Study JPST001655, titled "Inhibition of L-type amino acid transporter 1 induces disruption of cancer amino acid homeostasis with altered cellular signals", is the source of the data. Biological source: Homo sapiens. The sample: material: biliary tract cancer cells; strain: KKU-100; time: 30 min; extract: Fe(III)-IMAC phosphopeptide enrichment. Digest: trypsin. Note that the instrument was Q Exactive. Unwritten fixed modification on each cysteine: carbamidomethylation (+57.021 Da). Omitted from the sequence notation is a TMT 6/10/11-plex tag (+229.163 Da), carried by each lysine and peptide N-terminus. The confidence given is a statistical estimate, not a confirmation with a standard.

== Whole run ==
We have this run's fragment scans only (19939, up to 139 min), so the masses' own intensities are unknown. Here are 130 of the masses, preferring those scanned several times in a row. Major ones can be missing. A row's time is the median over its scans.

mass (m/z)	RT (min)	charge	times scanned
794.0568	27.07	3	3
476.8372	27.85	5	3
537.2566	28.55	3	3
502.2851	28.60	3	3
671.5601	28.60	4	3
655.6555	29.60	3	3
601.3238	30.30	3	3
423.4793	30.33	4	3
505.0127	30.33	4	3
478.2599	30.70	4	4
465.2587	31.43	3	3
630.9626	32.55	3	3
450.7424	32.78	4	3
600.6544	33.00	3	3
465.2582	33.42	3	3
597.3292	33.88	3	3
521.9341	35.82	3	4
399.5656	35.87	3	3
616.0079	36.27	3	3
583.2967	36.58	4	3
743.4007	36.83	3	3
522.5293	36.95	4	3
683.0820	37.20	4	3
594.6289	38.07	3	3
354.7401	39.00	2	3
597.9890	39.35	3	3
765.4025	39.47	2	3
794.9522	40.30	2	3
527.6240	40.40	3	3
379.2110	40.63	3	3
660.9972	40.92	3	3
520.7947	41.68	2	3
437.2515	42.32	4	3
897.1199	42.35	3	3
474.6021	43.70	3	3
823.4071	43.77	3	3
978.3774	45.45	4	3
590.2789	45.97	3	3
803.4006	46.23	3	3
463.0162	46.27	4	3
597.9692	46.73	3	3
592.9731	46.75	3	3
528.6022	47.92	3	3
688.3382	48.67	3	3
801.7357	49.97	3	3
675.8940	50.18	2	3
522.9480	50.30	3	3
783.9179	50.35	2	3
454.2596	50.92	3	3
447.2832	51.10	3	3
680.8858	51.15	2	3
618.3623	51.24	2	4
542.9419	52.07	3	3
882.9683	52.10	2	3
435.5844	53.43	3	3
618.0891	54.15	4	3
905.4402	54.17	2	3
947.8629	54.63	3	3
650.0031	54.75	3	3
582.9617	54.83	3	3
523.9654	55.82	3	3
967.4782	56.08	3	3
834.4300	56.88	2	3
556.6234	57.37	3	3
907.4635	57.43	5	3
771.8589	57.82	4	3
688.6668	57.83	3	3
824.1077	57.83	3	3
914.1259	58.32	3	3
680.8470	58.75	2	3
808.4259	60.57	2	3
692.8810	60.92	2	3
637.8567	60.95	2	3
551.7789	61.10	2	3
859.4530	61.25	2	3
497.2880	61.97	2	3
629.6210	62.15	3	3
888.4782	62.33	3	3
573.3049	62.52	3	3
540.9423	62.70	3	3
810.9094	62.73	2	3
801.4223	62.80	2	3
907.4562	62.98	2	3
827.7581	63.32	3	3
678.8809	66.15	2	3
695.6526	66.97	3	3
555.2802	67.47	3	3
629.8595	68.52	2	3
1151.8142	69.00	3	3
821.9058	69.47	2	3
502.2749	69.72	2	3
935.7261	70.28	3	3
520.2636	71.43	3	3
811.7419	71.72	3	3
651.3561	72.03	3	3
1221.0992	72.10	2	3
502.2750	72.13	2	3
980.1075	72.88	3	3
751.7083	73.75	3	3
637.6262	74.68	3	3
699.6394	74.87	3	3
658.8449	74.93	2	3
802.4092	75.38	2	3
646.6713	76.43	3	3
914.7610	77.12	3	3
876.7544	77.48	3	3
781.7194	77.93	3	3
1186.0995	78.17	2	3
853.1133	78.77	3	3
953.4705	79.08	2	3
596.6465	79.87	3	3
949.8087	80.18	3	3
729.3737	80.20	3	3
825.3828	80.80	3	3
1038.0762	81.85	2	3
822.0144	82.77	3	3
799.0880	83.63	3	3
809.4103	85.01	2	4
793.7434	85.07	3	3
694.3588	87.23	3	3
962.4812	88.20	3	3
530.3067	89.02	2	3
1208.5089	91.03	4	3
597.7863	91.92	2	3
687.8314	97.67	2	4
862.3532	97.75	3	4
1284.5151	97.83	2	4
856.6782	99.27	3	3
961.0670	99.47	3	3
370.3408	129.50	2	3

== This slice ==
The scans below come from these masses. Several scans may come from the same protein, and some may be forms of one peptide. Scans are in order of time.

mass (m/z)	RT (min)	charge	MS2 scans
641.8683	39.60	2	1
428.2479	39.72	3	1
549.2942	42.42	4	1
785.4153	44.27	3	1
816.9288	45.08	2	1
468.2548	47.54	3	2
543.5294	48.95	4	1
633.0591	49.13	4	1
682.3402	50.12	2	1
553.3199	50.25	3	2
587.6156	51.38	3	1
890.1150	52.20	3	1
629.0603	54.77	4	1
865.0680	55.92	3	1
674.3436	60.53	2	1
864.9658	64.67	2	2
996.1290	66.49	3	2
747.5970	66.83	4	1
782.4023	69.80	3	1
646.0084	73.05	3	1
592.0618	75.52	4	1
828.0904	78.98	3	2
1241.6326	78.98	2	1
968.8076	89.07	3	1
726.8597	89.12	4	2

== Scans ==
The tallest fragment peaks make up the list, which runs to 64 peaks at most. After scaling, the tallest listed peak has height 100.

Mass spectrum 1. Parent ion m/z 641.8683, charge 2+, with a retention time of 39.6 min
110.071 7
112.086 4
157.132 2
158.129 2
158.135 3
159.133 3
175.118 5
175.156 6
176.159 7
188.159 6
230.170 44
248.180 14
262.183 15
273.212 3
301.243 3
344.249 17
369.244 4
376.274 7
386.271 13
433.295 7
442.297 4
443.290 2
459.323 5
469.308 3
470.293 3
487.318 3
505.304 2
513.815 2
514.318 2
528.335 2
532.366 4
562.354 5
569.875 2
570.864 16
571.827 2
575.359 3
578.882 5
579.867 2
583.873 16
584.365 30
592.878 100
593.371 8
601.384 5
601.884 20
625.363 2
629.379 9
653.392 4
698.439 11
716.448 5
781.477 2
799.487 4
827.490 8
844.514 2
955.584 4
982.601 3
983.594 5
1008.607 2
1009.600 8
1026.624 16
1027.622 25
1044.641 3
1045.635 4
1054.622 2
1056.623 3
Labelled peaks: 376.274 -> y1+ +K, 433.295 -> y2+ +G, 532.366 -> y3+ +V, 386.271 -> b1+ +R, 487.318 -> b2+ +T, 584.365 -> b3+ +P, 601.384 -> y4-H3PO4+, 698.439 -> y5-H3PO4+, 799.487 -> y6-H3PO4+, 469.308 -> b2-H2O+, 470.293 -> b2-NH3+, 653.392 -> b4-H3PO4+, 459.323 -> a2+, 592.878 -> p-H3PO4++, 112.086 -> R-NH3 immonium, 230.170 -> tag ion
Proposed sequence: RTPS[+79.9663]VGK
Match confidence: 0.98
Source protein: Proliferation marker protein Ki-67 (MKI67, P46013)

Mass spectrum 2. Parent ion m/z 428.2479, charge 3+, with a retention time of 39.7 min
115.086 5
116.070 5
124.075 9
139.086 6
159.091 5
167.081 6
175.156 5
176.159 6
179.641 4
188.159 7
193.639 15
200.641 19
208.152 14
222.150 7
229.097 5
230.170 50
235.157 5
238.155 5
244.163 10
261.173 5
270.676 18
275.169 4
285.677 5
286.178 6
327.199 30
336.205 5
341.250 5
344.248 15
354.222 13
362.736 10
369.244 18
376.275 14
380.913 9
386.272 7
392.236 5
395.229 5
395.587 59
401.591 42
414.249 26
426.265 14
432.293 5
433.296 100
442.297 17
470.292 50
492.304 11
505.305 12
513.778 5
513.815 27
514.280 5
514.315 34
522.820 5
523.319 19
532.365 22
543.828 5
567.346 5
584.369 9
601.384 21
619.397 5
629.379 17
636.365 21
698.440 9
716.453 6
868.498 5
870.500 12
Same neutral mass as scan 1, in a different charge state and at about the same time. The peaks in common include scan 1's b1+, b3+, y1+, y2+ and y3+.
Labelled peaks: 376.275 -> y1+ +K, 433.296 -> y2+ +G, 532.365 -> y3+ +V, 386.272 -> b1+ +R, 193.639 -> b1++, 244.163 -> b2++ +T, 584.369 -> b3+ +P, 601.384 -> y4-H3PO4+, 698.440 -> y5-H3PO4+, 470.292 -> b2-NH3+, 235.157 -> b2-H2O++, 567.346 -> b3-NH3+, 327.199 -> b4-H3PO4++, 395.587 -> p-H3PO4+++, 230.170 -> tag ion
Proposed sequence: RTPS[+79.9663]VGK
Match confidence: 0.70
Lower-ranked matches: RT[+79.9663]PSVGK, 0.25
Same sequence; the site is what is uncertain.
Source protein: Proliferation marker protein Ki-67 (MKI67, P46013)

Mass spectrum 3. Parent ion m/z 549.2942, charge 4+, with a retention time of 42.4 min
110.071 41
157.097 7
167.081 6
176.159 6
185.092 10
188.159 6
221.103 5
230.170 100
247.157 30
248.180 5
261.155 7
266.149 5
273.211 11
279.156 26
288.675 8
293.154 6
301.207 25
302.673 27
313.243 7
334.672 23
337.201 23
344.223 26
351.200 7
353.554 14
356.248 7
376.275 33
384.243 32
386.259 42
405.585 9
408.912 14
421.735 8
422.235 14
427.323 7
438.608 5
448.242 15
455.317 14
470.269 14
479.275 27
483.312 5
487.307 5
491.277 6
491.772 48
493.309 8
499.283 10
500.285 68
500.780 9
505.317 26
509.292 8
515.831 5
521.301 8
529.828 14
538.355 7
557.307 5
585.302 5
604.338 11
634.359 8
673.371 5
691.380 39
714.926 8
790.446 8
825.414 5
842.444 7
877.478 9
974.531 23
Labelled peaks: 376.275 -> y1+ +K, 505.317 -> y2+ +E, 634.359 -> y3+ +E, 691.380 -> y4+ +G, 790.446 -> y5+ +V, 877.478 -> y6+ +S, 974.531 -> y7+ +P, 714.926 -> y9++ +PK, 301.207 -> b1+ +A, 448.242 -> b2+ +M[+15.9949], 585.302 -> b3+ +H, 293.154 -> b3++, 487.307 -> y2-H2O+, 673.371 -> y4-H2O+, 384.243 -> b2-CH4SO+, 521.301 -> b3-CH4SO+, 334.672 -> b4-H3PO4++, 273.211 -> a1+, 557.307 -> a3+, 110.071 -> H immonium, 230.170 -> tag ion
Proposed sequence: AM[+15.9949]HT[+79.9663]PKPSVGEEK
Match confidence: 0.99
Source protein: Proliferation marker protein Ki-67 (MKI67, P46013)

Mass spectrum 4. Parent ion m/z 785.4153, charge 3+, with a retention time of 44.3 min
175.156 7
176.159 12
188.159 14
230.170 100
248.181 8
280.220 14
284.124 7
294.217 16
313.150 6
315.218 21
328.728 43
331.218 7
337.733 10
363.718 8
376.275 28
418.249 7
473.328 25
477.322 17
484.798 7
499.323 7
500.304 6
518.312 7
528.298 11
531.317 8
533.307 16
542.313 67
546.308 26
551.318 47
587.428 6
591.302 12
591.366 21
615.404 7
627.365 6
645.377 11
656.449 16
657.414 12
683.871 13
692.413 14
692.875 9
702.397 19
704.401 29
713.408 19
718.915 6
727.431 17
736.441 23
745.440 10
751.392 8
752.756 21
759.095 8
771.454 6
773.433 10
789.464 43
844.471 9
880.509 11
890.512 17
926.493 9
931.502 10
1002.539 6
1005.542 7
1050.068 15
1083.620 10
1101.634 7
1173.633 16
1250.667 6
Labelled peaks: 376.275 -> y1+ +K, 477.322 -> y2+ +T, 591.366 -> y3+ +N, 692.413 -> y4+ +T, 789.464 -> y5+ +P, 890.512 -> y6+ +T, 1005.542 -> y7+ +D, 1173.633 -> y9+ +PA, 587.428 -> b1+ +K, 294.217 -> b1++, 591.302 -> b6++, 771.454 -> y5-H2O+, 656.449 -> b2-H3PO4+, 328.728 -> b2-H3PO4++, 484.798 -> b5-H3PO4++, 1083.620 -> b6-H3PO4+, 542.313 -> b6-H3PO4++, 683.871 -> b9-H3PO4++, 752.756 -> p-H3PO4+++, 284.124 -> int. DPA, 313.150 -> int. PQS, 230.170 -> tag ion
Proposed sequence: KS[+79.9663]PQSDPADTPTNTK
Match confidence: 0.95
Source protein: Proliferation marker protein Ki-67 (MKI67, P46013)

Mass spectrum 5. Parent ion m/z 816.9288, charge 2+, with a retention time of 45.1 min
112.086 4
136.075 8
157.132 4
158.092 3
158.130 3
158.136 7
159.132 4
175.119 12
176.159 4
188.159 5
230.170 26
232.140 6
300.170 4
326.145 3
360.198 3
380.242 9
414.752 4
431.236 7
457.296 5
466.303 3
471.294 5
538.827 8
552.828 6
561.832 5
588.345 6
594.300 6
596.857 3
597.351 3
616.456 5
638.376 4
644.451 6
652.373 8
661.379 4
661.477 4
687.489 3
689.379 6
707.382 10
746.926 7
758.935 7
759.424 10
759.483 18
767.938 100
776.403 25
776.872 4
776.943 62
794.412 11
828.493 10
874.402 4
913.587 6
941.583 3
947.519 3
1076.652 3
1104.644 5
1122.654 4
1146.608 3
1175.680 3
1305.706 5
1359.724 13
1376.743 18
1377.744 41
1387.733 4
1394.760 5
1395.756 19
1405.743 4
Labelled peaks: 175.119 -> y1+ +R, 232.140 -> y2+ +G, 360.198 -> y3+ +Q, 431.236 -> y4+ +A, 594.300 -> y5+ +Y, 707.382 -> y6+ +L, 644.451 -> b2+ +GK, 759.483 -> b3+ +D, 158.092 -> y1-NH3+, 776.403 -> y7-H3PO4+, 828.493 -> b4-H3PO4+, 941.583 -> b5-H3PO4+, 471.294 -> b5-H3PO4++, 1104.644 -> b6-H3PO4+, 552.828 -> b6-H3PO4++, 1175.680 -> b7-H3PO4+, 588.345 -> b7-H3PO4++, 652.373 -> b8-H3PO4++, 616.456 -> a2+, 767.938 -> p-H3PO4++, 112.086 -> R-NH3 immonium, 136.075 -> Y immonium, 230.170 -> tag ion
Proposed sequence: GKDS[+79.9663]LYAQGR
Match confidence: 0.99
Source protein: Ribosomal protein eL42-like (RPL36AL, Q969Q0)

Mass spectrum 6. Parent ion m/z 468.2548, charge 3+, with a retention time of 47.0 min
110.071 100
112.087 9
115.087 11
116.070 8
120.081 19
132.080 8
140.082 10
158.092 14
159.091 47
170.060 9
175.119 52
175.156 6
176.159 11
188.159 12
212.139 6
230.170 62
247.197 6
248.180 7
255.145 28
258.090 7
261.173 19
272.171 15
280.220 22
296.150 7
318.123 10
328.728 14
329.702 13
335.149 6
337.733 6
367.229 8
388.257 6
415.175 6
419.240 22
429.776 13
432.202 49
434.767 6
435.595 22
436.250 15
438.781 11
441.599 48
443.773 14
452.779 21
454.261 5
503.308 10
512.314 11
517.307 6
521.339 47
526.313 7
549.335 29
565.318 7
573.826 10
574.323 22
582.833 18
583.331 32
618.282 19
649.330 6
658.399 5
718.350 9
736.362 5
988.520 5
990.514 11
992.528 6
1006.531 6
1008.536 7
Labelled peaks: 175.119 -> y1+ +R, 272.171 -> y2+ +P, 419.240 -> y3+ +F, 649.330 -> y5+ +TE, 158.092 -> y1-NH3+, 255.145 -> y2-NH3+, 718.350 -> y6-H3PO4+, 328.728 -> b2-H3PO4++, 443.773 -> b4-H3PO4++, 517.307 -> b5-H3PO4++, 435.595 -> p-H3PO4+++, 112.087 -> R-NH3 immonium, 120.081 -> F immonium, 230.170 -> tag ion
Proposed sequence: KS[+79.9663]TEFPR
Match confidence: 0.98
Source protein: Proliferation marker protein Ki-67 (MKI67, P46013)

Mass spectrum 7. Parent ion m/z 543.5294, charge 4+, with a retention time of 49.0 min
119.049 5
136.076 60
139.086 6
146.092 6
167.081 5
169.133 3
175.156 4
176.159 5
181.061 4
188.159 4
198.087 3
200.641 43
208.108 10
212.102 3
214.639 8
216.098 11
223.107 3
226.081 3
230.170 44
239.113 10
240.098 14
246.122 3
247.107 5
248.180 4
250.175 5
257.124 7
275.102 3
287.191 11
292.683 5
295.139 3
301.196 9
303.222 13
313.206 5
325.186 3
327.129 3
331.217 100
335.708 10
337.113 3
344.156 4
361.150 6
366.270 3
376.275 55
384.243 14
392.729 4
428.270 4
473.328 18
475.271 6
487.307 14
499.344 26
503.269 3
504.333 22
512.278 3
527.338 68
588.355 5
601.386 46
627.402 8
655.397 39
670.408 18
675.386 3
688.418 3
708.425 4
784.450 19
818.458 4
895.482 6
Labelled peaks: 376.275 -> y1+ +K, 504.333 -> y2+ +Q, 601.386 -> y3+ +P, 301.196 -> y3++, 331.217 -> b1+ +T, 428.270 -> b2+ +P, 527.338 -> b3+ +V, 655.397 -> b4+ +Q, 818.458 -> b5+ +Y, 487.307 -> y2-NH3+, 292.683 -> y3-NH3++, 670.408 -> y4-H3PO4+, 335.708 -> y4-H3PO4++, 784.450 -> y5-H3PO4+, 392.729 -> y5-H3PO4++, 303.222 -> a1+, 499.344 -> a3+, 627.402 -> a4+, 198.087 -> int. SQ-H2O, 216.098 -> int. SQ, 257.124 -> int. QQ, 325.186 -> int. PVQ, 344.156 -> int. SQQ, 136.076 -> Y immonium, 230.170 -> tag ion
Proposed sequence: TPVQYSQQQNS[+79.9663]PQK
Match confidence: 0.99
Source protein: Proliferation marker protein Ki-67 (MKI67, P46013)

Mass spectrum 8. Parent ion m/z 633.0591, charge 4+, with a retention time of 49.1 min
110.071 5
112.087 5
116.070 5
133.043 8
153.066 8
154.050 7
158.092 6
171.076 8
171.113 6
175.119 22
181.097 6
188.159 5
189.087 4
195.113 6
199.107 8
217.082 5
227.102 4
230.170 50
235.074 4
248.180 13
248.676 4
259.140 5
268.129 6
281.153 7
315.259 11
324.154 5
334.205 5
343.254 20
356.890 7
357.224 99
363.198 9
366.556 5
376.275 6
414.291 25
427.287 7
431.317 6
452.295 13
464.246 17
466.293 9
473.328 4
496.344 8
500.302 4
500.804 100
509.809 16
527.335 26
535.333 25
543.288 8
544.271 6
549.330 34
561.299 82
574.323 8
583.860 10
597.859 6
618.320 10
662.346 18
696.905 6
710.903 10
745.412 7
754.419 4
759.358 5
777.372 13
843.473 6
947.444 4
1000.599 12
Labelled peaks: 175.119 -> y1+ +R, 363.198 -> y3+ +ST, 464.246 -> y4+ +T, 561.299 -> y5+ +P, 281.153 -> y5++, 662.346 -> y6+ +T, 777.372 -> y7+ +D, 343.254 -> b1+ +I, 414.291 -> b2+ +A, 574.323 -> b3+ +C, 466.293 -> b4++ +K, 158.092 -> y1-NH3+, 259.140 -> y2-NH3+, 543.288 -> y5-H2O+, 544.271 -> y5-NH3+, 759.358 -> y7-H2O+, 947.444 -> y9-CH4SO+, 1000.599 -> b5-H3PO4+, 500.804 -> b5-H3PO4++, 549.330 -> b6-H3PO4++, 597.859 -> b7-H3PO4++, 710.903 -> b9-H3PO4++, 754.419 -> b10-H3PO4++, 315.259 -> a1+, 171.076 -> int. TS-H2O, 171.113 -> int. TP-CO, 181.097 -> int. TP-H2O, 189.087 -> int. TS, 195.113 -> int. PP, 199.107 -> int. TP, 217.082 -> int. ES, 227.102 -> int. PE, 235.074 -> int. SM[+15.9949], 324.154 -> int. PPE, 112.087 -> R-NH3 immonium, 133.043 -> C(cam) immonium, 230.170 -> tag ion
Proposed sequence: IACKS[+79.9663]PPPESM[+15.9949]DTPTSTR
Match confidence: 0.99
Source protein: Proliferation marker protein Ki-67 (MKI67, P46013)

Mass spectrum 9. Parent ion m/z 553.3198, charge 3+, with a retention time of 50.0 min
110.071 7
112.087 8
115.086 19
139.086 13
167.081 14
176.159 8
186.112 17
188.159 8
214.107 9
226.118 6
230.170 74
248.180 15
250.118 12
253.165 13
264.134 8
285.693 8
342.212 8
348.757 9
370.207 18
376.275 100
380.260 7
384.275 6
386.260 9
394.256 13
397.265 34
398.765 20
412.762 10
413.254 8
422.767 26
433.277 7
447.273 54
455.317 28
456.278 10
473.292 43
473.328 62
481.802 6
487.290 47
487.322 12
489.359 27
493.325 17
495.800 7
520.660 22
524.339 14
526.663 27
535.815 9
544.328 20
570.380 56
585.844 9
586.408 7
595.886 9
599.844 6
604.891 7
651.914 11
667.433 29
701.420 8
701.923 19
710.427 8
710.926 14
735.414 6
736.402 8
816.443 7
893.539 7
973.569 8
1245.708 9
Labelled peaks: 376.275 -> y1+ +K, 473.328 -> y2+ +P, 570.380 -> y3+ +P, 285.693 -> y3++, 667.433 -> y4+ +P, 455.317 -> y2-H2O+, 520.660 -> p-H3PO4+++, 230.170 -> tag ion
Proposed sequence: VVALDPS[+79.9663]PPPK
Match confidence: 0.85
Source protein: Cadherin-4 (CDH4, P55283)

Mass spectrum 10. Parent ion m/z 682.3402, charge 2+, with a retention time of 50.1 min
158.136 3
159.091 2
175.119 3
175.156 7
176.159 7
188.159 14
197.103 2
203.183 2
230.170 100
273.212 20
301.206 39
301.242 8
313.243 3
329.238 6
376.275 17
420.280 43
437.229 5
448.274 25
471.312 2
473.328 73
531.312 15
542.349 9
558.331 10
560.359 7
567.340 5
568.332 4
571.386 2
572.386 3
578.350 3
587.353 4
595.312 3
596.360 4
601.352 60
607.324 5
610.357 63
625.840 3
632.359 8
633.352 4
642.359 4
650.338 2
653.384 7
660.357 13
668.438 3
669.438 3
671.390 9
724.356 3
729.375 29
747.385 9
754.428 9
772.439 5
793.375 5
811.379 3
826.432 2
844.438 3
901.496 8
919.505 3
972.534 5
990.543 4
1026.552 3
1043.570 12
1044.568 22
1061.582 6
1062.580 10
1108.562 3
Labelled peaks: 376.275 -> y1+ +K, 473.328 -> y2+ +P, 301.206 -> b1+ +A, 448.274 -> b2+ +F, 595.312 -> b3+ +M[+15.9949], 724.356 -> b4+ +E, 542.349 -> y3-H3PO4+, 671.390 -> y4-H3PO4+, 531.312 -> b3-CH4SO+, 660.357 -> b4-CH4SO+, 793.375 -> b5-H3PO4+, 273.212 -> a1+, 420.280 -> a2+, 633.352 -> p-H3PO4++, 650.338 -> p-CH4SO++, 230.170 -> tag ion
Proposed sequence: AFM[+15.9949]ES[+79.9663]PK
Match confidence: 0.99
Source protein: Proliferation marker protein Ki-67 (MKI67, P46013)

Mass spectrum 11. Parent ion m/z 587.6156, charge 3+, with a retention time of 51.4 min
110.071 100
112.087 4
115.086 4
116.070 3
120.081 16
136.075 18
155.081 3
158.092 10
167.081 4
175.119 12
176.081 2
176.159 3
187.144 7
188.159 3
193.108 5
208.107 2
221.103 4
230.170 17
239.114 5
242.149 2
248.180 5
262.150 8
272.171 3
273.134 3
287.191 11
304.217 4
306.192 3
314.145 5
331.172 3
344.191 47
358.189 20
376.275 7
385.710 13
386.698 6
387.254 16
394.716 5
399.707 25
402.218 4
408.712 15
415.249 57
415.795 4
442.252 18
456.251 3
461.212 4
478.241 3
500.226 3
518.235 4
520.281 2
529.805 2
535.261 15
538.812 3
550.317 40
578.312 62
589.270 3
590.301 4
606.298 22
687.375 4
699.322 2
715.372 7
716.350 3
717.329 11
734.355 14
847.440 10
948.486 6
Labelled peaks: 175.119 -> y1+ +R, 262.150 -> y2+ +S, 287.191 -> b1+ +G, 415.249 -> b2+ +Q, 578.312 -> b3+ +Y, 715.372 -> b4+ +H, 358.189 -> b4++, 408.712 -> b5++ +T, 158.092 -> y1-NH3+, 331.172 -> y3-H3PO4+, 478.241 -> y4-H3PO4+, 535.261 -> y5-H3PO4+, 606.298 -> y6-H3PO4+, 734.355 -> y7-H3PO4+, 847.440 -> y8-H3PO4+, 948.486 -> y9-H3PO4+, 399.707 -> b5-H2O++, 456.251 -> b6-H2O++, 520.281 -> b7-H2O++, 387.254 -> a2+, 550.317 -> a3+, 687.375 -> a4+, 221.103 -> int. HT-H2O, 239.114 -> int. HT, 242.149 -> int. LQ, 110.071 -> H immonium, 112.087 -> R-NH3 immonium, 120.081 -> F immonium, 136.075 -> Y immonium, 230.170 -> tag ion
Proposed sequence: GQYHTLQAGFS[+79.9663]SR
Match confidence: 0.90
Lower-ranked matches: GQYHTLQAGFSS[+79.9663]R, 0.10
Same sequence; the site is what is uncertain.
Source protein: Plakophilin-3 (PKP3, Q9Y446)

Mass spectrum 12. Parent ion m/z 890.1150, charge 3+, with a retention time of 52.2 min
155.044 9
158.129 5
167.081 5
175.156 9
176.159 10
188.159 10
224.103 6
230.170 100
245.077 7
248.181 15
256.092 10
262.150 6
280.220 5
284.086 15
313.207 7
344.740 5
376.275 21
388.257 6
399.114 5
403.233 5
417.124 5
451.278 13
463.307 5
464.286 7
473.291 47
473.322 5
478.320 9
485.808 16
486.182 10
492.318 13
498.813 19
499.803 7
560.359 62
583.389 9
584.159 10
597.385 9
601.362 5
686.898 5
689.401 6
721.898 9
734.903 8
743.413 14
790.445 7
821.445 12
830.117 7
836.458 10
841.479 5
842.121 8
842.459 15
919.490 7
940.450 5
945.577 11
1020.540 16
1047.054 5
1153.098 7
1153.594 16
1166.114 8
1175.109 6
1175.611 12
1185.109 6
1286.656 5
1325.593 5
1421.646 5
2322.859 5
Labelled peaks: 376.275 -> y1+ +K, 463.307 -> y2+ +S, 560.359 -> y3+ +P, 689.401 -> y4+ +E, 790.445 -> y5+ +T, 919.490 -> y6+ +E, 1020.540 -> y7+ +T, 1047.054 -> y15-H3PO4++, 230.170 -> tag ion
Proposed sequence: M[+15.9949]TS[+79.9663]LETKTSDTETEPSK
Match confidence: 0.45
Lower-ranked matches: M[+15.9949]TSLETKTS[+79.9663]DTETEPSK, 0.15; M[+15.9949]T[+79.9663]SLETKTSDTETEPSK, 0.15; M[+15.9949]TSLET[+79.9663]KTSDTETEPSK, 0.15
Same sequence; the site is what is uncertain.
Source protein: Proliferation marker protein Ki-67 (MKI67, P46013)

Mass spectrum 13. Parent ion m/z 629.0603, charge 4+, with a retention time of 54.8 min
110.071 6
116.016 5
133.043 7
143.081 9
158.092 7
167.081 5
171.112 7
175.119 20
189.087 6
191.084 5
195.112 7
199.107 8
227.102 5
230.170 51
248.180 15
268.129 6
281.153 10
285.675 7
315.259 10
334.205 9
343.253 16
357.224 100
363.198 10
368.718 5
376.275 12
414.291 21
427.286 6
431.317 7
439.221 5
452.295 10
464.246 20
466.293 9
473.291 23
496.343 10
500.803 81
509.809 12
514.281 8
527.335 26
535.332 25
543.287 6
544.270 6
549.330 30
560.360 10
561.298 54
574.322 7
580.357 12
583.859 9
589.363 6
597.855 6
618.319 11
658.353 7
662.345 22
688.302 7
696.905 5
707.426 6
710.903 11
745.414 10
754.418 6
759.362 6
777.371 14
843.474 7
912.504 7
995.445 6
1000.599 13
Against scan 8, this peptide measures about 16.00 Da lighter. The peaks in common include scan 8's b4++, y1+, y3+, y4+, y5+, y5++, y6+ and y7+.
Labelled peaks: 175.119 -> y1+ +R, 363.198 -> y3+ +ST, 464.246 -> y4+ +T, 561.298 -> y5+ +P, 281.153 -> y5++, 662.345 -> y6+ +T, 777.371 -> y7+ +D, 995.445 -> y9+ +SM, 343.253 -> b1+ +I, 414.291 -> b2+ +A, 574.322 -> b3+ +C, 466.293 -> b4++ +K, 158.092 -> y1-NH3+, 543.287 -> y5-H2O+, 544.270 -> y5-NH3+, 759.362 -> y7-H2O+, 1000.599 -> b5-H3PO4+, 500.803 -> b5-H3PO4++, 549.330 -> b6-H3PO4++, 597.855 -> b7-H3PO4++, 710.903 -> b9-H3PO4++, 754.418 -> b10-H3PO4++, 315.259 -> a1+, 171.112 -> int. TP-CO, 189.087 -> int. TS, 195.112 -> int. PP, 199.107 -> int. TP, 227.102 -> int. PE, 133.043 -> C(cam) immonium, 230.170 -> tag ion
Proposed sequence: IACKS[+79.9663]PPPESMDTPTSTR
Match confidence: 0.99
Source protein: Proliferation marker protein Ki-67 (MKI67, P46013)

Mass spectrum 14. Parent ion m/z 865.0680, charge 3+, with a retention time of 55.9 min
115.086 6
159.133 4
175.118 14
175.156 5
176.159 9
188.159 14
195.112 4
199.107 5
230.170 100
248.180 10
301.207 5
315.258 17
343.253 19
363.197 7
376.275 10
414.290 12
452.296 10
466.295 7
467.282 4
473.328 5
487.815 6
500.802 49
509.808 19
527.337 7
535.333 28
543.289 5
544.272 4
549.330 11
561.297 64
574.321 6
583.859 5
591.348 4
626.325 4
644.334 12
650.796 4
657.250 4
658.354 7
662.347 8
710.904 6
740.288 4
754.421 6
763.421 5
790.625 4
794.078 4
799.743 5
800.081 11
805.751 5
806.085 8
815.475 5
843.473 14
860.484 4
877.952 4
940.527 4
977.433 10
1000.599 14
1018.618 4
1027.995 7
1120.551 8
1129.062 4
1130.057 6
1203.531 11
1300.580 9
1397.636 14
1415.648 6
Relative to scan 13, this peptide measures about 79.97 Da heavier. The peaks in common include that scan's b1+, b2+, b3+, b4++, y1+, y3+ and y5+.
Labelled peaks: 175.118 -> y1+ +R, 363.197 -> y3+ +ST, 561.297 -> y5+ +PT, 343.253 -> b1+ +I, 414.290 -> b2+ +A, 574.321 -> b3+ +C, 466.295 -> b4++ +K, 543.289 -> y5-H2O+, 544.272 -> y5-NH3+, 644.334 -> y6-H3PO4+, 977.433 -> y9-H3PO4+, 1203.531 -> y11-H3PO4+, 1300.580 -> y12-H3PO4+, 650.796 -> y12-H3PO4++, 1397.636 -> y13-H3PO4+, 1000.599 -> b5-H3PO4+, 500.802 -> b5-H3PO4++, 549.330 -> b6-H3PO4++, 710.904 -> b9-H3PO4++, 754.421 -> b10-H3PO4++, 315.258 -> a1+, 195.112 -> int. PP, 199.107 -> int. PT, 657.250 -> int. PPESMD, 230.170 -> tag ion
Proposed sequence: IACKS[+79.9663]PPPESMDT[+79.9663]PTSTR
Match confidence: 0.95
Lower-ranked matches: IACKS[+79.9663]PPPES[+79.9663]MDTPTSTR, 0.05
Same sequence; the site is what is uncertain.
Source protein: Proliferation marker protein Ki-67 (MKI67, P46013)

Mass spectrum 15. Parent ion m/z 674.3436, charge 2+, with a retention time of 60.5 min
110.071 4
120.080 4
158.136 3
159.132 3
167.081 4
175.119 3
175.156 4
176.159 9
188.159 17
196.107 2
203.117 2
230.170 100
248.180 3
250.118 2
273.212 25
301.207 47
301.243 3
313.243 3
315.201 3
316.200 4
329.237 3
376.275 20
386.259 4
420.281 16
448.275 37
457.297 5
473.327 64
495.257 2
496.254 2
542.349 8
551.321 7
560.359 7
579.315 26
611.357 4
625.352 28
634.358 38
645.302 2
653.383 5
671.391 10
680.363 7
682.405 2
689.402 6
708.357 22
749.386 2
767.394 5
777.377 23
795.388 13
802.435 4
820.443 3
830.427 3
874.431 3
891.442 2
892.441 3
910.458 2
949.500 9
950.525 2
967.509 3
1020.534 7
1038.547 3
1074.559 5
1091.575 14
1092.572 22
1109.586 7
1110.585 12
Against scan 10, this peptide measures about 15.99 Da lighter. The peaks in common include scan 10's b1+, b2+, y1+ and y2+. Moved by the same mass: that scan's b3+ to 579.315, b4+ to 708.357.
Labelled peaks: 376.275 -> y1+ +K, 473.327 -> y2+ +P, 301.207 -> b1+ +A, 448.275 -> b2+ +F, 579.315 -> b3+ +M, 708.357 -> b4+ +E, 542.349 -> y3-H3PO4+, 671.391 -> y4-H3PO4+, 802.435 -> y5-H3PO4+, 949.500 -> y6-H3PO4+, 777.377 -> b5-H3PO4+, 874.431 -> b6-H3PO4+, 273.212 -> a1+, 420.281 -> a2+, 551.321 -> a3+, 680.363 -> a4+, 625.352 -> p-H3PO4++, 120.080 -> F immonium, 230.170 -> tag ion
Proposed sequence: AFMES[+79.9663]PK
Match confidence: 0.99
Source protein: Proliferation marker protein Ki-67 (MKI67, P46013)

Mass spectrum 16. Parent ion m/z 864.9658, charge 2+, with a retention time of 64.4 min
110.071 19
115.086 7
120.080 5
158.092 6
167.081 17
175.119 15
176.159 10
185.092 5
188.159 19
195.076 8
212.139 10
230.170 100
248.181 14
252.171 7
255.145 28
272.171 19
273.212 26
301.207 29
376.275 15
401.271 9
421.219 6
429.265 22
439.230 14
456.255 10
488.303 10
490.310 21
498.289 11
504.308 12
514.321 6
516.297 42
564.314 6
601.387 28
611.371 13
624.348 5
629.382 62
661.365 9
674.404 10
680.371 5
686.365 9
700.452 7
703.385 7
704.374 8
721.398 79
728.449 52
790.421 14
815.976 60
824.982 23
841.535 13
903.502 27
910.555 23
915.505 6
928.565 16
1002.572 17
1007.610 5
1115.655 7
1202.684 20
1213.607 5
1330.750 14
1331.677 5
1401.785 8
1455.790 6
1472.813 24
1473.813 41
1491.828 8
Labelled peaks: 175.119 -> y1+ +R, 272.171 -> y2+ +P, 456.255 -> y4+ +PS, 624.348 -> y6+ +PA, 721.398 -> y7+ +P, 301.207 -> b1+ +A, 429.265 -> b2+ +Q, 516.297 -> b3+ +S, 629.382 -> b4+ +L, 728.449 -> b5+ +V, 841.535 -> b6+ +I, 158.092 -> y1-NH3+, 255.145 -> y2-NH3+, 439.230 -> y4-NH3+, 703.385 -> y7-H2O+, 704.374 -> y7-NH3+, 790.421 -> y8-H3PO4+, 903.502 -> y9-H3PO4+, 1002.572 -> y10-H3PO4+, 1115.655 -> y11-H3PO4+, 1202.684 -> y12-H3PO4+, 1330.750 -> y13-H3PO4+, 498.289 -> b3-H2O+, 611.371 -> b4-H2O+, 910.555 -> b7-H3PO4+, 1007.610 -> b8-H3PO4+, 273.212 -> a1+, 401.271 -> a2+, 488.303 -> a3+, 601.387 -> a4+, 700.452 -> a5+, 815.976 -> p-H3PO4++, 167.081 -> int. PS-H2O, 185.092 -> int. PS, 230.170 -> tag ion
Proposed sequence: AQSLVIS[+79.9663]PPAPSPR
Match confidence: 0.99
Source protein: Proliferation marker protein Ki-67 (MKI67, P46013)

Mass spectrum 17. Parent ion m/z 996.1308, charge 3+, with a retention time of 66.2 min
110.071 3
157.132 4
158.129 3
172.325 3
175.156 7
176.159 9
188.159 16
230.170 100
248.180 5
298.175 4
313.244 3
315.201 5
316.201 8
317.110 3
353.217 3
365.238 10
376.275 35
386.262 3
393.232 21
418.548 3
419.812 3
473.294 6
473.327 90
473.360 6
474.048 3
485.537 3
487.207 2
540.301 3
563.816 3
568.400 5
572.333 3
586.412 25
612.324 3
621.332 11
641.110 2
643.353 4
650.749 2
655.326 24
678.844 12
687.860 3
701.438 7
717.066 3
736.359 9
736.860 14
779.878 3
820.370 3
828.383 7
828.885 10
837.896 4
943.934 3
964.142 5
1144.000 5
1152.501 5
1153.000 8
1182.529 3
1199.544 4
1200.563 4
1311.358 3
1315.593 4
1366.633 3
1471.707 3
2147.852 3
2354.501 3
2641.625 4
Labelled peaks: 376.275 -> y1+ +K, 473.327 -> y2+ +P, 586.412 -> y3+ +L, 701.438 -> y4+ +D, 393.232 -> b1+ +Y, 540.301 -> b2+ +F, 655.326 -> b3+ +D, 563.816 -> b5++ +NK, 621.332 -> b6++ +D, 678.844 -> b7++ +D, 1471.707 -> b8+ +D, 736.359 -> b8++, 568.400 -> y3-H2O+, 612.324 -> b6-H2O++, 828.383 -> b10-H3PO4++, 365.238 -> a1+, 317.110 -> int. SND, 473.294 -> int. KD, 230.170 -> tag ion, 736.860 -> b8++ isotope, 828.885 -> b10-H3PO4++ isotope
Proposed sequence: YFDNKDDDS[+79.9663]DTETSNDLPK
Match confidence: 0.30
Lower-ranked matches: YFDNKDDDSDTETS[+79.9663]NDLPK, 0.30; YFDNKDDDSDTET[+79.9663]SNDLPK, 0.25; YFDNKDDDSDT[+79.9663]ETSNDLPK, 0.15
Same sequence; the site is what is uncertain.
Source protein: Zinc finger protein 639 (ZNF639, Q9UID6)

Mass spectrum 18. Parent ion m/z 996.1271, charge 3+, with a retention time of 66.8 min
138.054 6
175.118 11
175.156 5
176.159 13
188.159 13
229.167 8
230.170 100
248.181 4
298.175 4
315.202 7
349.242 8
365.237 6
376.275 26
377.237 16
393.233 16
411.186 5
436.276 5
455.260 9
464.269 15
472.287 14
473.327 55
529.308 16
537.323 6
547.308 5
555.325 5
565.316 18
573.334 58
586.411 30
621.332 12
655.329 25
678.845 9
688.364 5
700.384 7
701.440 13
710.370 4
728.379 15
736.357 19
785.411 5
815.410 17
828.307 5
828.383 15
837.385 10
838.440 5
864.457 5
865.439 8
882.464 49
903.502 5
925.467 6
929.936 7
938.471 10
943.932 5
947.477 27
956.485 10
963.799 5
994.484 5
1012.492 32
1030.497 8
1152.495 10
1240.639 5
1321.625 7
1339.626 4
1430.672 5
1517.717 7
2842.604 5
Labelled peaks: 376.275 -> y1+ +K, 473.327 -> y2+ +P, 586.411 -> y3+ +L, 701.440 -> y4+ +D, 393.233 -> b1+ +Y, 655.329 -> b3+ +FD, 621.332 -> b6++ +NKD, 678.845 -> b7++ +D, 736.357 -> b8++ +D, 828.383 -> b10-H3PO4++, 365.237 -> a1+, 230.170 -> tag ion
Proposed sequence: YFDNKDDDS[+79.9663]DTETSNDLPK
Match confidence: 0.30
Lower-ranked matches: YFDNKDDDSDTETS[+79.9663]NDLPK, 0.30; YFDNKDDDSDTET[+79.9663]SNDLPK, 0.25; YFDNKDDDSDT[+79.9663]ETSNDLPK, 0.10
Same sequence; the site is what is uncertain.
Source protein: Zinc finger protein 639 (ZNF639, Q9UID6)

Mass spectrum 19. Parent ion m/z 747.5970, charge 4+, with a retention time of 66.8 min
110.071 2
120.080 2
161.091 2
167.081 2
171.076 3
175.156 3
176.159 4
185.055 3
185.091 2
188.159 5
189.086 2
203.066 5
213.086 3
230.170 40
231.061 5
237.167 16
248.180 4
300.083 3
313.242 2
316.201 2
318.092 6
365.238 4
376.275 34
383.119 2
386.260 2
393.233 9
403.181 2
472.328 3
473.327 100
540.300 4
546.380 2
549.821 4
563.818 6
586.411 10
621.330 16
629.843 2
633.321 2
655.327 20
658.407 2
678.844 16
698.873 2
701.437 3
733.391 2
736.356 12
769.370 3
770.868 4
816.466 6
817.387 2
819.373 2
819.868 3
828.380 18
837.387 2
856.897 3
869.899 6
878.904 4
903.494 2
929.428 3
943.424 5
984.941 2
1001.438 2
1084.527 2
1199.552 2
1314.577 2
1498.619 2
Labelled peaks: 376.275 -> y1+ +K, 473.327 -> y2+ +P, 237.167 -> y2++, 586.411 -> y3+ +L, 701.437 -> y4+ +D, 393.233 -> b1+ +Y, 540.300 -> b2+ +F, 655.327 -> b3+ +D, 769.370 -> b4+ +N, 563.818 -> b5++ +K, 621.330 -> b6++ +D, 678.844 -> b7++ +D, 736.356 -> b8++ +D, 770.868 -> b9-H3PO4++, 828.380 -> b10-H3PO4++, 878.904 -> b11-H3PO4++, 943.424 -> b12-H3PO4++, 365.238 -> a1+, 161.091 -> int. TS-CO, 171.076 -> int. TS-H2O, 189.086 -> int. TS, 203.066 -> int. DD-CO, 231.061 -> int. DD, 120.080 -> F immonium, 230.170 -> tag ion
Proposed sequence: YFDNKDDDS[+79.9663]DTETSNDLPK with an M+1 precursor
Match confidence: 0.70
Lower-ranked matches: YFDNKDDDSDTET[+79.9663]SN[+0.9840]DLPK, 0.25
Source protein: Zinc finger protein 639 (ZNF639, Q9UID6)

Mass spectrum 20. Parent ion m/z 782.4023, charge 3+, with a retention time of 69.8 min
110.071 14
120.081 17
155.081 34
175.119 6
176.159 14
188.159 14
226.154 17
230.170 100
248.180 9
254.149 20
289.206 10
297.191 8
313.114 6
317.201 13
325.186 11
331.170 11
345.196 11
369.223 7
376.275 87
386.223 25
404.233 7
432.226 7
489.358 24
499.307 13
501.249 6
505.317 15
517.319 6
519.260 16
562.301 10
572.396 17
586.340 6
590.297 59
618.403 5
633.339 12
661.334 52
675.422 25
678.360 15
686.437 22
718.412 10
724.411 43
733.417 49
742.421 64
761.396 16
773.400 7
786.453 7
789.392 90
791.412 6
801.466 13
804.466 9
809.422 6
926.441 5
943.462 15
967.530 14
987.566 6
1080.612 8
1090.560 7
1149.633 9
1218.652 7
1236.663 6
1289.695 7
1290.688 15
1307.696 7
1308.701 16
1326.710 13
Labelled peaks: 376.275 -> y1+ +K, 489.358 -> y2+ +I, 345.196 -> b1+ +D, 432.226 -> b2+ +S, 519.260 -> b3+ +S, 590.297 -> b4+ +A, 661.334 -> b5+ +A, 789.392 -> b6+ +Q, 943.462 -> b8+ +PG, 572.396 -> y3-H3PO4+, 686.437 -> y4-H3PO4+, 801.466 -> y5-H3PO4+, 987.566 -> y7-H3PO4+, 501.249 -> b3-H2O+, 926.441 -> b8-NH3+, 317.201 -> a1+, 404.233 -> a2+, 562.301 -> a4+, 633.339 -> a5+, 761.396 -> a6+, 254.149 -> int. PGV, 325.186 -> int. PGVA, 120.081 -> F immonium, 230.170 -> tag ion
Proposed sequence: DSSAAQPGVAFSVDNT[+79.9663]IK
Match confidence: 0.90
Source protein: Leucine-rich repeat protein SHOC-2 (SHOC2, Q9UQ13)

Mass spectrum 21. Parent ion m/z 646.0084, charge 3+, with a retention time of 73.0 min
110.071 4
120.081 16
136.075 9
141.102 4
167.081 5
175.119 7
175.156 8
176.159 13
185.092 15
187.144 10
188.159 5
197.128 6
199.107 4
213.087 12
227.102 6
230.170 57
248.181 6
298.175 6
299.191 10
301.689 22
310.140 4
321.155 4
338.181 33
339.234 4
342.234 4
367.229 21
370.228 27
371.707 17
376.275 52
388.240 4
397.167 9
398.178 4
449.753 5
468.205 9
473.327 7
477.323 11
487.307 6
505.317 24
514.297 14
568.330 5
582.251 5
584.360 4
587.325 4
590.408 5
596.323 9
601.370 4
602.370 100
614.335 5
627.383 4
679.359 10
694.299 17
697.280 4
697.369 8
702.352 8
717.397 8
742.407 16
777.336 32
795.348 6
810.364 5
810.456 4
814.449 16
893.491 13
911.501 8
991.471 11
Labelled peaks: 376.275 -> y1+ +K, 505.317 -> y2+ +E, 602.370 -> y3+ +P, 301.689 -> y3++, 717.397 -> y4+ +D, 814.449 -> y5+ +P, 397.167 -> b1+ +S[+79.9663], 468.205 -> b2+ +A, 694.299 -> b4+ +PE, 795.348 -> b5+ +T, 487.307 -> y2-H2O+, 584.360 -> y3-H2O+, 370.228 -> b2-H3PO4+, 596.323 -> b4-H3PO4+, 697.369 -> b5-H3PO4+, 777.336 -> b5-H2O+, 810.456 -> b6-H3PO4+, 911.501 -> b7-H3PO4+, 991.471 -> b7-H2O+, 185.092 -> int. PD-CO, 199.107 -> int. PE-CO, 213.087 -> int. PD, 227.102 -> int. PE, 310.140 -> int. PDP, 230.170 -> tag ion
Proposed sequence: S[+79.9663]APETLTLPDPEK
Match confidence: 0.99
Source protein: Cytoplasmic phosphatidylinositol transfer protein 1 (PITPNC1, Q9UKF7)

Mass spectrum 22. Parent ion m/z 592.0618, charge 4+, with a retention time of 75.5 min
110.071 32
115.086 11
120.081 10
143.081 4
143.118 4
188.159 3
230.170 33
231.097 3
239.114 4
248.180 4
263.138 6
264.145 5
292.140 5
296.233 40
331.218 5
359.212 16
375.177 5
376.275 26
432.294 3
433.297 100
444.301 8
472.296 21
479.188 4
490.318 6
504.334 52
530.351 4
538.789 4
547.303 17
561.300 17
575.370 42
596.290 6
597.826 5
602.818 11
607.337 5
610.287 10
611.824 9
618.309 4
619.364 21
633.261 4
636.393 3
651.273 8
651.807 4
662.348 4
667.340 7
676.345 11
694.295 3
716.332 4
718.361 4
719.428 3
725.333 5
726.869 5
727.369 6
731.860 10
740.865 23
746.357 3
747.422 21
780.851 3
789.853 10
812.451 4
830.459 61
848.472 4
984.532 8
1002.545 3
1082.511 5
Labelled peaks: 376.275 -> y1+ +K, 433.297 -> y2+ +G, 504.334 -> y3+ +A, 575.370 -> y4+ +A, 359.212 -> b1+ +E, 472.296 -> b2+ +L, 619.364 -> b3+ +F, 747.422 -> b4+ +Q, 1082.511 -> b7+ +T[+79.9663]PG, 610.287 -> b8++ +H, 725.333 -> b10++ +TE, 789.853 -> b11++ +E, 830.459 -> b5-H3PO4+, 984.532 -> b7-H3PO4+, 561.300 -> b8-H3PO4++, 611.824 -> b9-H3PO4++, 651.807 -> b9-H2O++, 676.345 -> b10-H3PO4++, 716.332 -> b10-H2O++, 740.865 -> b11-H3PO4++, 780.851 -> b11-H2O++, 331.218 -> a1+, 444.301 -> a2+, 719.428 -> a4+, 115.086 -> int. AA-CO, 143.081 -> int. AA, 231.097 -> int. TE, 239.114 -> int. HT, 292.140 -> int. PGH, 651.273 -> int. PGHTEE, 110.071 -> H immonium, 120.081 -> F immonium, 230.170 -> tag ion
Proposed sequence: ELFQT[+79.9663]PGHTEELVAAGK
Match confidence: 0.95
Source protein: Proliferation marker protein Ki-67 (MKI67, P46013)

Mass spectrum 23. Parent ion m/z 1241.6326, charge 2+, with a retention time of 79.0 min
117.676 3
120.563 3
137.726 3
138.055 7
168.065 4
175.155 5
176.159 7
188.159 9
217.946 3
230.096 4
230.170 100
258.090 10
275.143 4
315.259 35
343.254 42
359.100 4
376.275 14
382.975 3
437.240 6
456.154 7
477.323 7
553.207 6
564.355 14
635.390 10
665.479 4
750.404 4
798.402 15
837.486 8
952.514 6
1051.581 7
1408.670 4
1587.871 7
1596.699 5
Labelled peaks: 376.275 -> y1+ +K, 477.323 -> y2+ +T, 564.355 -> y3+ +S, 635.390 -> y4+ +A, 837.486 -> y6+ +TT, 952.514 -> y7+ +D, 1051.581 -> y8+ +V, 343.254 -> b1+ +I, 798.402 -> b5-H3PO4+, 315.259 -> a1+, 230.096 -> int. PC-CO, 258.090 -> int. PC, 437.240 -> int. PPLE, 230.170 -> tag ion
Proposed sequence: IPCES[+79.9663]PPLEVVDTTASTK
Match confidence: 0.99
Source protein: Proliferation marker protein Ki-67 (MKI67, P46013)

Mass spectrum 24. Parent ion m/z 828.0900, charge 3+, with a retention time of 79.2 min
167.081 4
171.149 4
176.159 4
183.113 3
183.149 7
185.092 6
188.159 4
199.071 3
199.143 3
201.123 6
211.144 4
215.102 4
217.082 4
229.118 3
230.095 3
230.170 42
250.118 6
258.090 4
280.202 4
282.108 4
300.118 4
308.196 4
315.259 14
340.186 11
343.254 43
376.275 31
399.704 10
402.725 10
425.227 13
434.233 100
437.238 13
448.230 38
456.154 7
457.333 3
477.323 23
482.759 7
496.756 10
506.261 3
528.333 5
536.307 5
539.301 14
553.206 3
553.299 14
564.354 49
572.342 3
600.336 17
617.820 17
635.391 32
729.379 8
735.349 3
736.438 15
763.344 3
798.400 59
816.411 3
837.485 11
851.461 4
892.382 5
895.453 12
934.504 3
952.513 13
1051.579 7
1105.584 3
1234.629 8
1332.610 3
The same neutral mass as scan 23, at another charge and at about the same time. Recurring here: scan 23's b1+, y1+, y2+, y3+, y4+, y6+, y7+ and y8+.
Labelled peaks: 376.275 -> y1+ +K, 477.323 -> y2+ +T, 564.354 -> y3+ +S, 635.391 -> y4+ +A, 736.438 -> y5+ +T, 837.485 -> y6+ +T, 952.513 -> y7+ +D, 1051.579 -> y8+ +V, 343.254 -> b1+ +I, 600.336 -> b3+ +PC, 729.379 -> b4+ +E, 1332.610 -> b9+, 934.504 -> y7-H2O+, 798.400 -> b5-H3PO4+, 895.453 -> b6-H3PO4+, 1105.584 -> b8-H3PO4+, 1234.629 -> b9-H3PO4+, 315.259 -> a1+, 572.342 -> a3+, 171.149 -> int. VV-CO, 183.149 -> int. PL-CO, 199.071 -> int. DT-H2O, 199.143 -> int. VV, 201.123 -> int. EV-CO, 211.144 -> int. PL, 215.102 -> int. VD, 217.082 -> int. DT, 229.118 -> int. EV, 230.095 -> int. PC-CO, 258.090 -> int. PC, 308.196 -> int. PPL, 340.186 -> int. PLE, 437.238 -> int. PPLE, 536.307 -> int. PPLEV, 230.170 -> tag ion
Proposed sequence: IPCES[+79.9663]PPLEVVDTTASTK
Match confidence: 0.99
Source protein: Proliferation marker protein Ki-67 (MKI67, P46013)

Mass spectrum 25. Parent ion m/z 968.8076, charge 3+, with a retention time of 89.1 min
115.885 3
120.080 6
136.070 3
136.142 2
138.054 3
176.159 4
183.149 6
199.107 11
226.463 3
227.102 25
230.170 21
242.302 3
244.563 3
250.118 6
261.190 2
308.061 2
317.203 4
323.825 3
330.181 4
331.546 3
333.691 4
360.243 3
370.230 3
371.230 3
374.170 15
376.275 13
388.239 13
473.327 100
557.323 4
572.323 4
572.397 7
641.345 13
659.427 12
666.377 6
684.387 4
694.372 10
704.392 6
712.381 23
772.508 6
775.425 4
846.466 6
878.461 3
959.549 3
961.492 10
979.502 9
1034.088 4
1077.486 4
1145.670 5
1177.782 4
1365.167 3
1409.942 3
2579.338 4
Labelled peaks: 376.275 -> y1+ +K, 473.327 -> y2+ +P, 572.397 -> y3+ +V, 659.427 -> y4+ +S, 772.508 -> y5+ +L, 1145.670 -> y8+ +PEF, 666.377 -> y10++ +DA, 317.203 -> b1+ +S, 388.239 -> b2+ +A, 572.323 -> b4+ +PS, 370.230 -> b2-H2O+, 641.345 -> b5-H3PO4+, 712.381 -> b6-H3PO4+, 1077.486 -> b9-H3PO4+, 360.243 -> a2+, 199.107 -> int. PE-CO, 227.102 -> int. PE, 374.170 -> int. PEF, 120.080 -> F immonium, 230.170 -> tag ion
Proposed sequence: SAPSS[+79.9663]APST[+79.9663]PLSTDAPEFLSVPK
Match confidence: 0.40
Lower-ranked matches: SAPSSAPS[+79.9663]T[+79.9663]PLSTDAPEFLSVPK, 0.25; SAPSS[+79.9663]APS[+79.9663]TPLSTDAPEFLSVPK, 0.10
Same sequence; the site is what is uncertain.
Source protein: Cytoplasmic phosphatidylinositol transfer protein 1 (PITPNC1, Q9UKF7), if the peptide is right

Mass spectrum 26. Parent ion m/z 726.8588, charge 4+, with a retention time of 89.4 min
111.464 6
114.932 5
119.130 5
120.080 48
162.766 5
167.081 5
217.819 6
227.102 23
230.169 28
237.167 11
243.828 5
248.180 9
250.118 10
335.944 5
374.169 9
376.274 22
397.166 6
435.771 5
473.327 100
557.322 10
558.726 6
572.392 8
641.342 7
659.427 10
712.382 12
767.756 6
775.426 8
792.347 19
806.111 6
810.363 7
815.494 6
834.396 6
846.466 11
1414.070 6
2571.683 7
Labelled peaks: 376.274 -> y1+ +K, 473.327 -> y2+ +P, 237.167 -> y2++, 572.392 -> y3+ +V, 659.427 -> y4+ +S, 397.166 -> b1+ +S[+79.9663], 810.363 -> b6+, 641.342 -> b5-H3PO4+, 712.382 -> b6-H3PO4+, 792.347 -> b6-H2O+, 227.102 -> int. PE, 374.169 -> int. PEF, 120.080 -> F immonium, 230.169 -> tag ion
Proposed sequence: S[+79.9663]APSSAPST[+79.9663]PLSTDAPEFLSVPK
Match confidence: 0.30
Lower-ranked matches: SAPS[+79.9663]SAPST[+79.9663]PLSTDAPEFLSVPK, 0.20; S[+79.9663]APSSAPS[+79.9663]TPLSTDAPEFLSVPK, 0.10; SAPS[+79.9663]SAPS[+79.9663]TPLSTDAPEFLSVPK, 0.05
Same sequence; the site is what is uncertain.
Source protein: Cytoplasmic phosphatidylinositol transfer protein 1 (PITPNC1, Q9UKF7), if the peptide is right

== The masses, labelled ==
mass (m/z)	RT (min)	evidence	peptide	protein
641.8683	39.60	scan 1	RTPS[+79.9663]VGK	MKI67
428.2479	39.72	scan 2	RTPS[+79.9663]VGK (site uncertain)	MKI67
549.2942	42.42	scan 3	AM[+15.9949]HT[+79.9663]PKPSVGEEK	MKI67
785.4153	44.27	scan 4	KS[+79.9663]PQSDPADTPTNTK	MKI67
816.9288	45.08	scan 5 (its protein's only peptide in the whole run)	GKDS[+79.9663]LYAQGR	RPL36AL (rests on one peptide)
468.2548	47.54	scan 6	KS[+79.9663]TEFPR	MKI67
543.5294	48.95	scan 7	TPVQYSQQQNS[+79.9663]PQK	MKI67
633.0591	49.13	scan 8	IACKS[+79.9663]PPPESM[+15.9949]DTPTSTR	MKI67
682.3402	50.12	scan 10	AFM[+15.9949]ES[+79.9663]PK	MKI67
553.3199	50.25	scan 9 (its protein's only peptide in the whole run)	VVALDPS[+79.9663]PPPK	CDH4 (rests on one peptide)
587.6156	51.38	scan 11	GQYHTLQAGFS[+79.9663]SR (site uncertain)	PKP3
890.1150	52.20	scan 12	M[+15.9949]TS[+79.9663]LETKTSDTETEPSK (site uncertain)	MKI67
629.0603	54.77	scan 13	IACKS[+79.9663]PPPESMDTPTSTR	MKI67
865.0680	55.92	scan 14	IACKS[+79.9663]PPPESMDT[+79.9663]PTSTR (site uncertain)	MKI67
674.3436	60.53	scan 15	AFMES[+79.9663]PK	MKI67
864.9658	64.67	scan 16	AQSLVIS[+79.9663]PPAPSPR	MKI67
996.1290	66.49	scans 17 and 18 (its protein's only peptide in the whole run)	YFDNKDDDS[+79.9663]DTETSNDLPK (site uncertain)	ZNF639 (rests on one peptide)
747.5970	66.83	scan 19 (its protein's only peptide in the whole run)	YFDNKDDDS[+79.9663]DTETSNDLPK with an M+1 precursor (modification uncertain)	ZNF639 (rests on one peptide)
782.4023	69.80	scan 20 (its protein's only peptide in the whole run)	DSSAAQPGVAFSVDNT[+79.9663]IK	SHOC2 (rests on one peptide)
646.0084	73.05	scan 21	S[+79.9663]APETLTLPDPEK	PITPNC1
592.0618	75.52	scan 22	ELFQT[+79.9663]PGHTEELVAAGK	MKI67
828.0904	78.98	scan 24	IPCES[+79.9663]PPLEVVDTTASTK	MKI67
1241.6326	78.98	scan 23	IPCES[+79.9663]PPLEVVDTTASTK	MKI67
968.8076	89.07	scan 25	SAPSS[+79.9663]APST[+79.9663]PLSTDAPEFLSVPK (only a guess)	PITPNC1, if the peptide is right
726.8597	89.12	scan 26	S[+79.9663]APSSAPST[+79.9663]PLSTDAPEFLSVPK (only a guess)	PITPNC1, if the peptide is right

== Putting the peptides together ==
- Scans 1, 2, 3, 4, 6, 7, 8, 10, 12, 13, 14, 15, 16, 22, 23 and 24: 11 peptides of Proliferation marker protein Ki-67 (MKI67, P46013). These scans cover residues 107-113, 347-360, 573-586, 851-867, 1229-1245, 1295-1307, 1675-1681, 1860-1874, 2101-2118, 2258-2264 and 2704-2721 of its 3256 residues.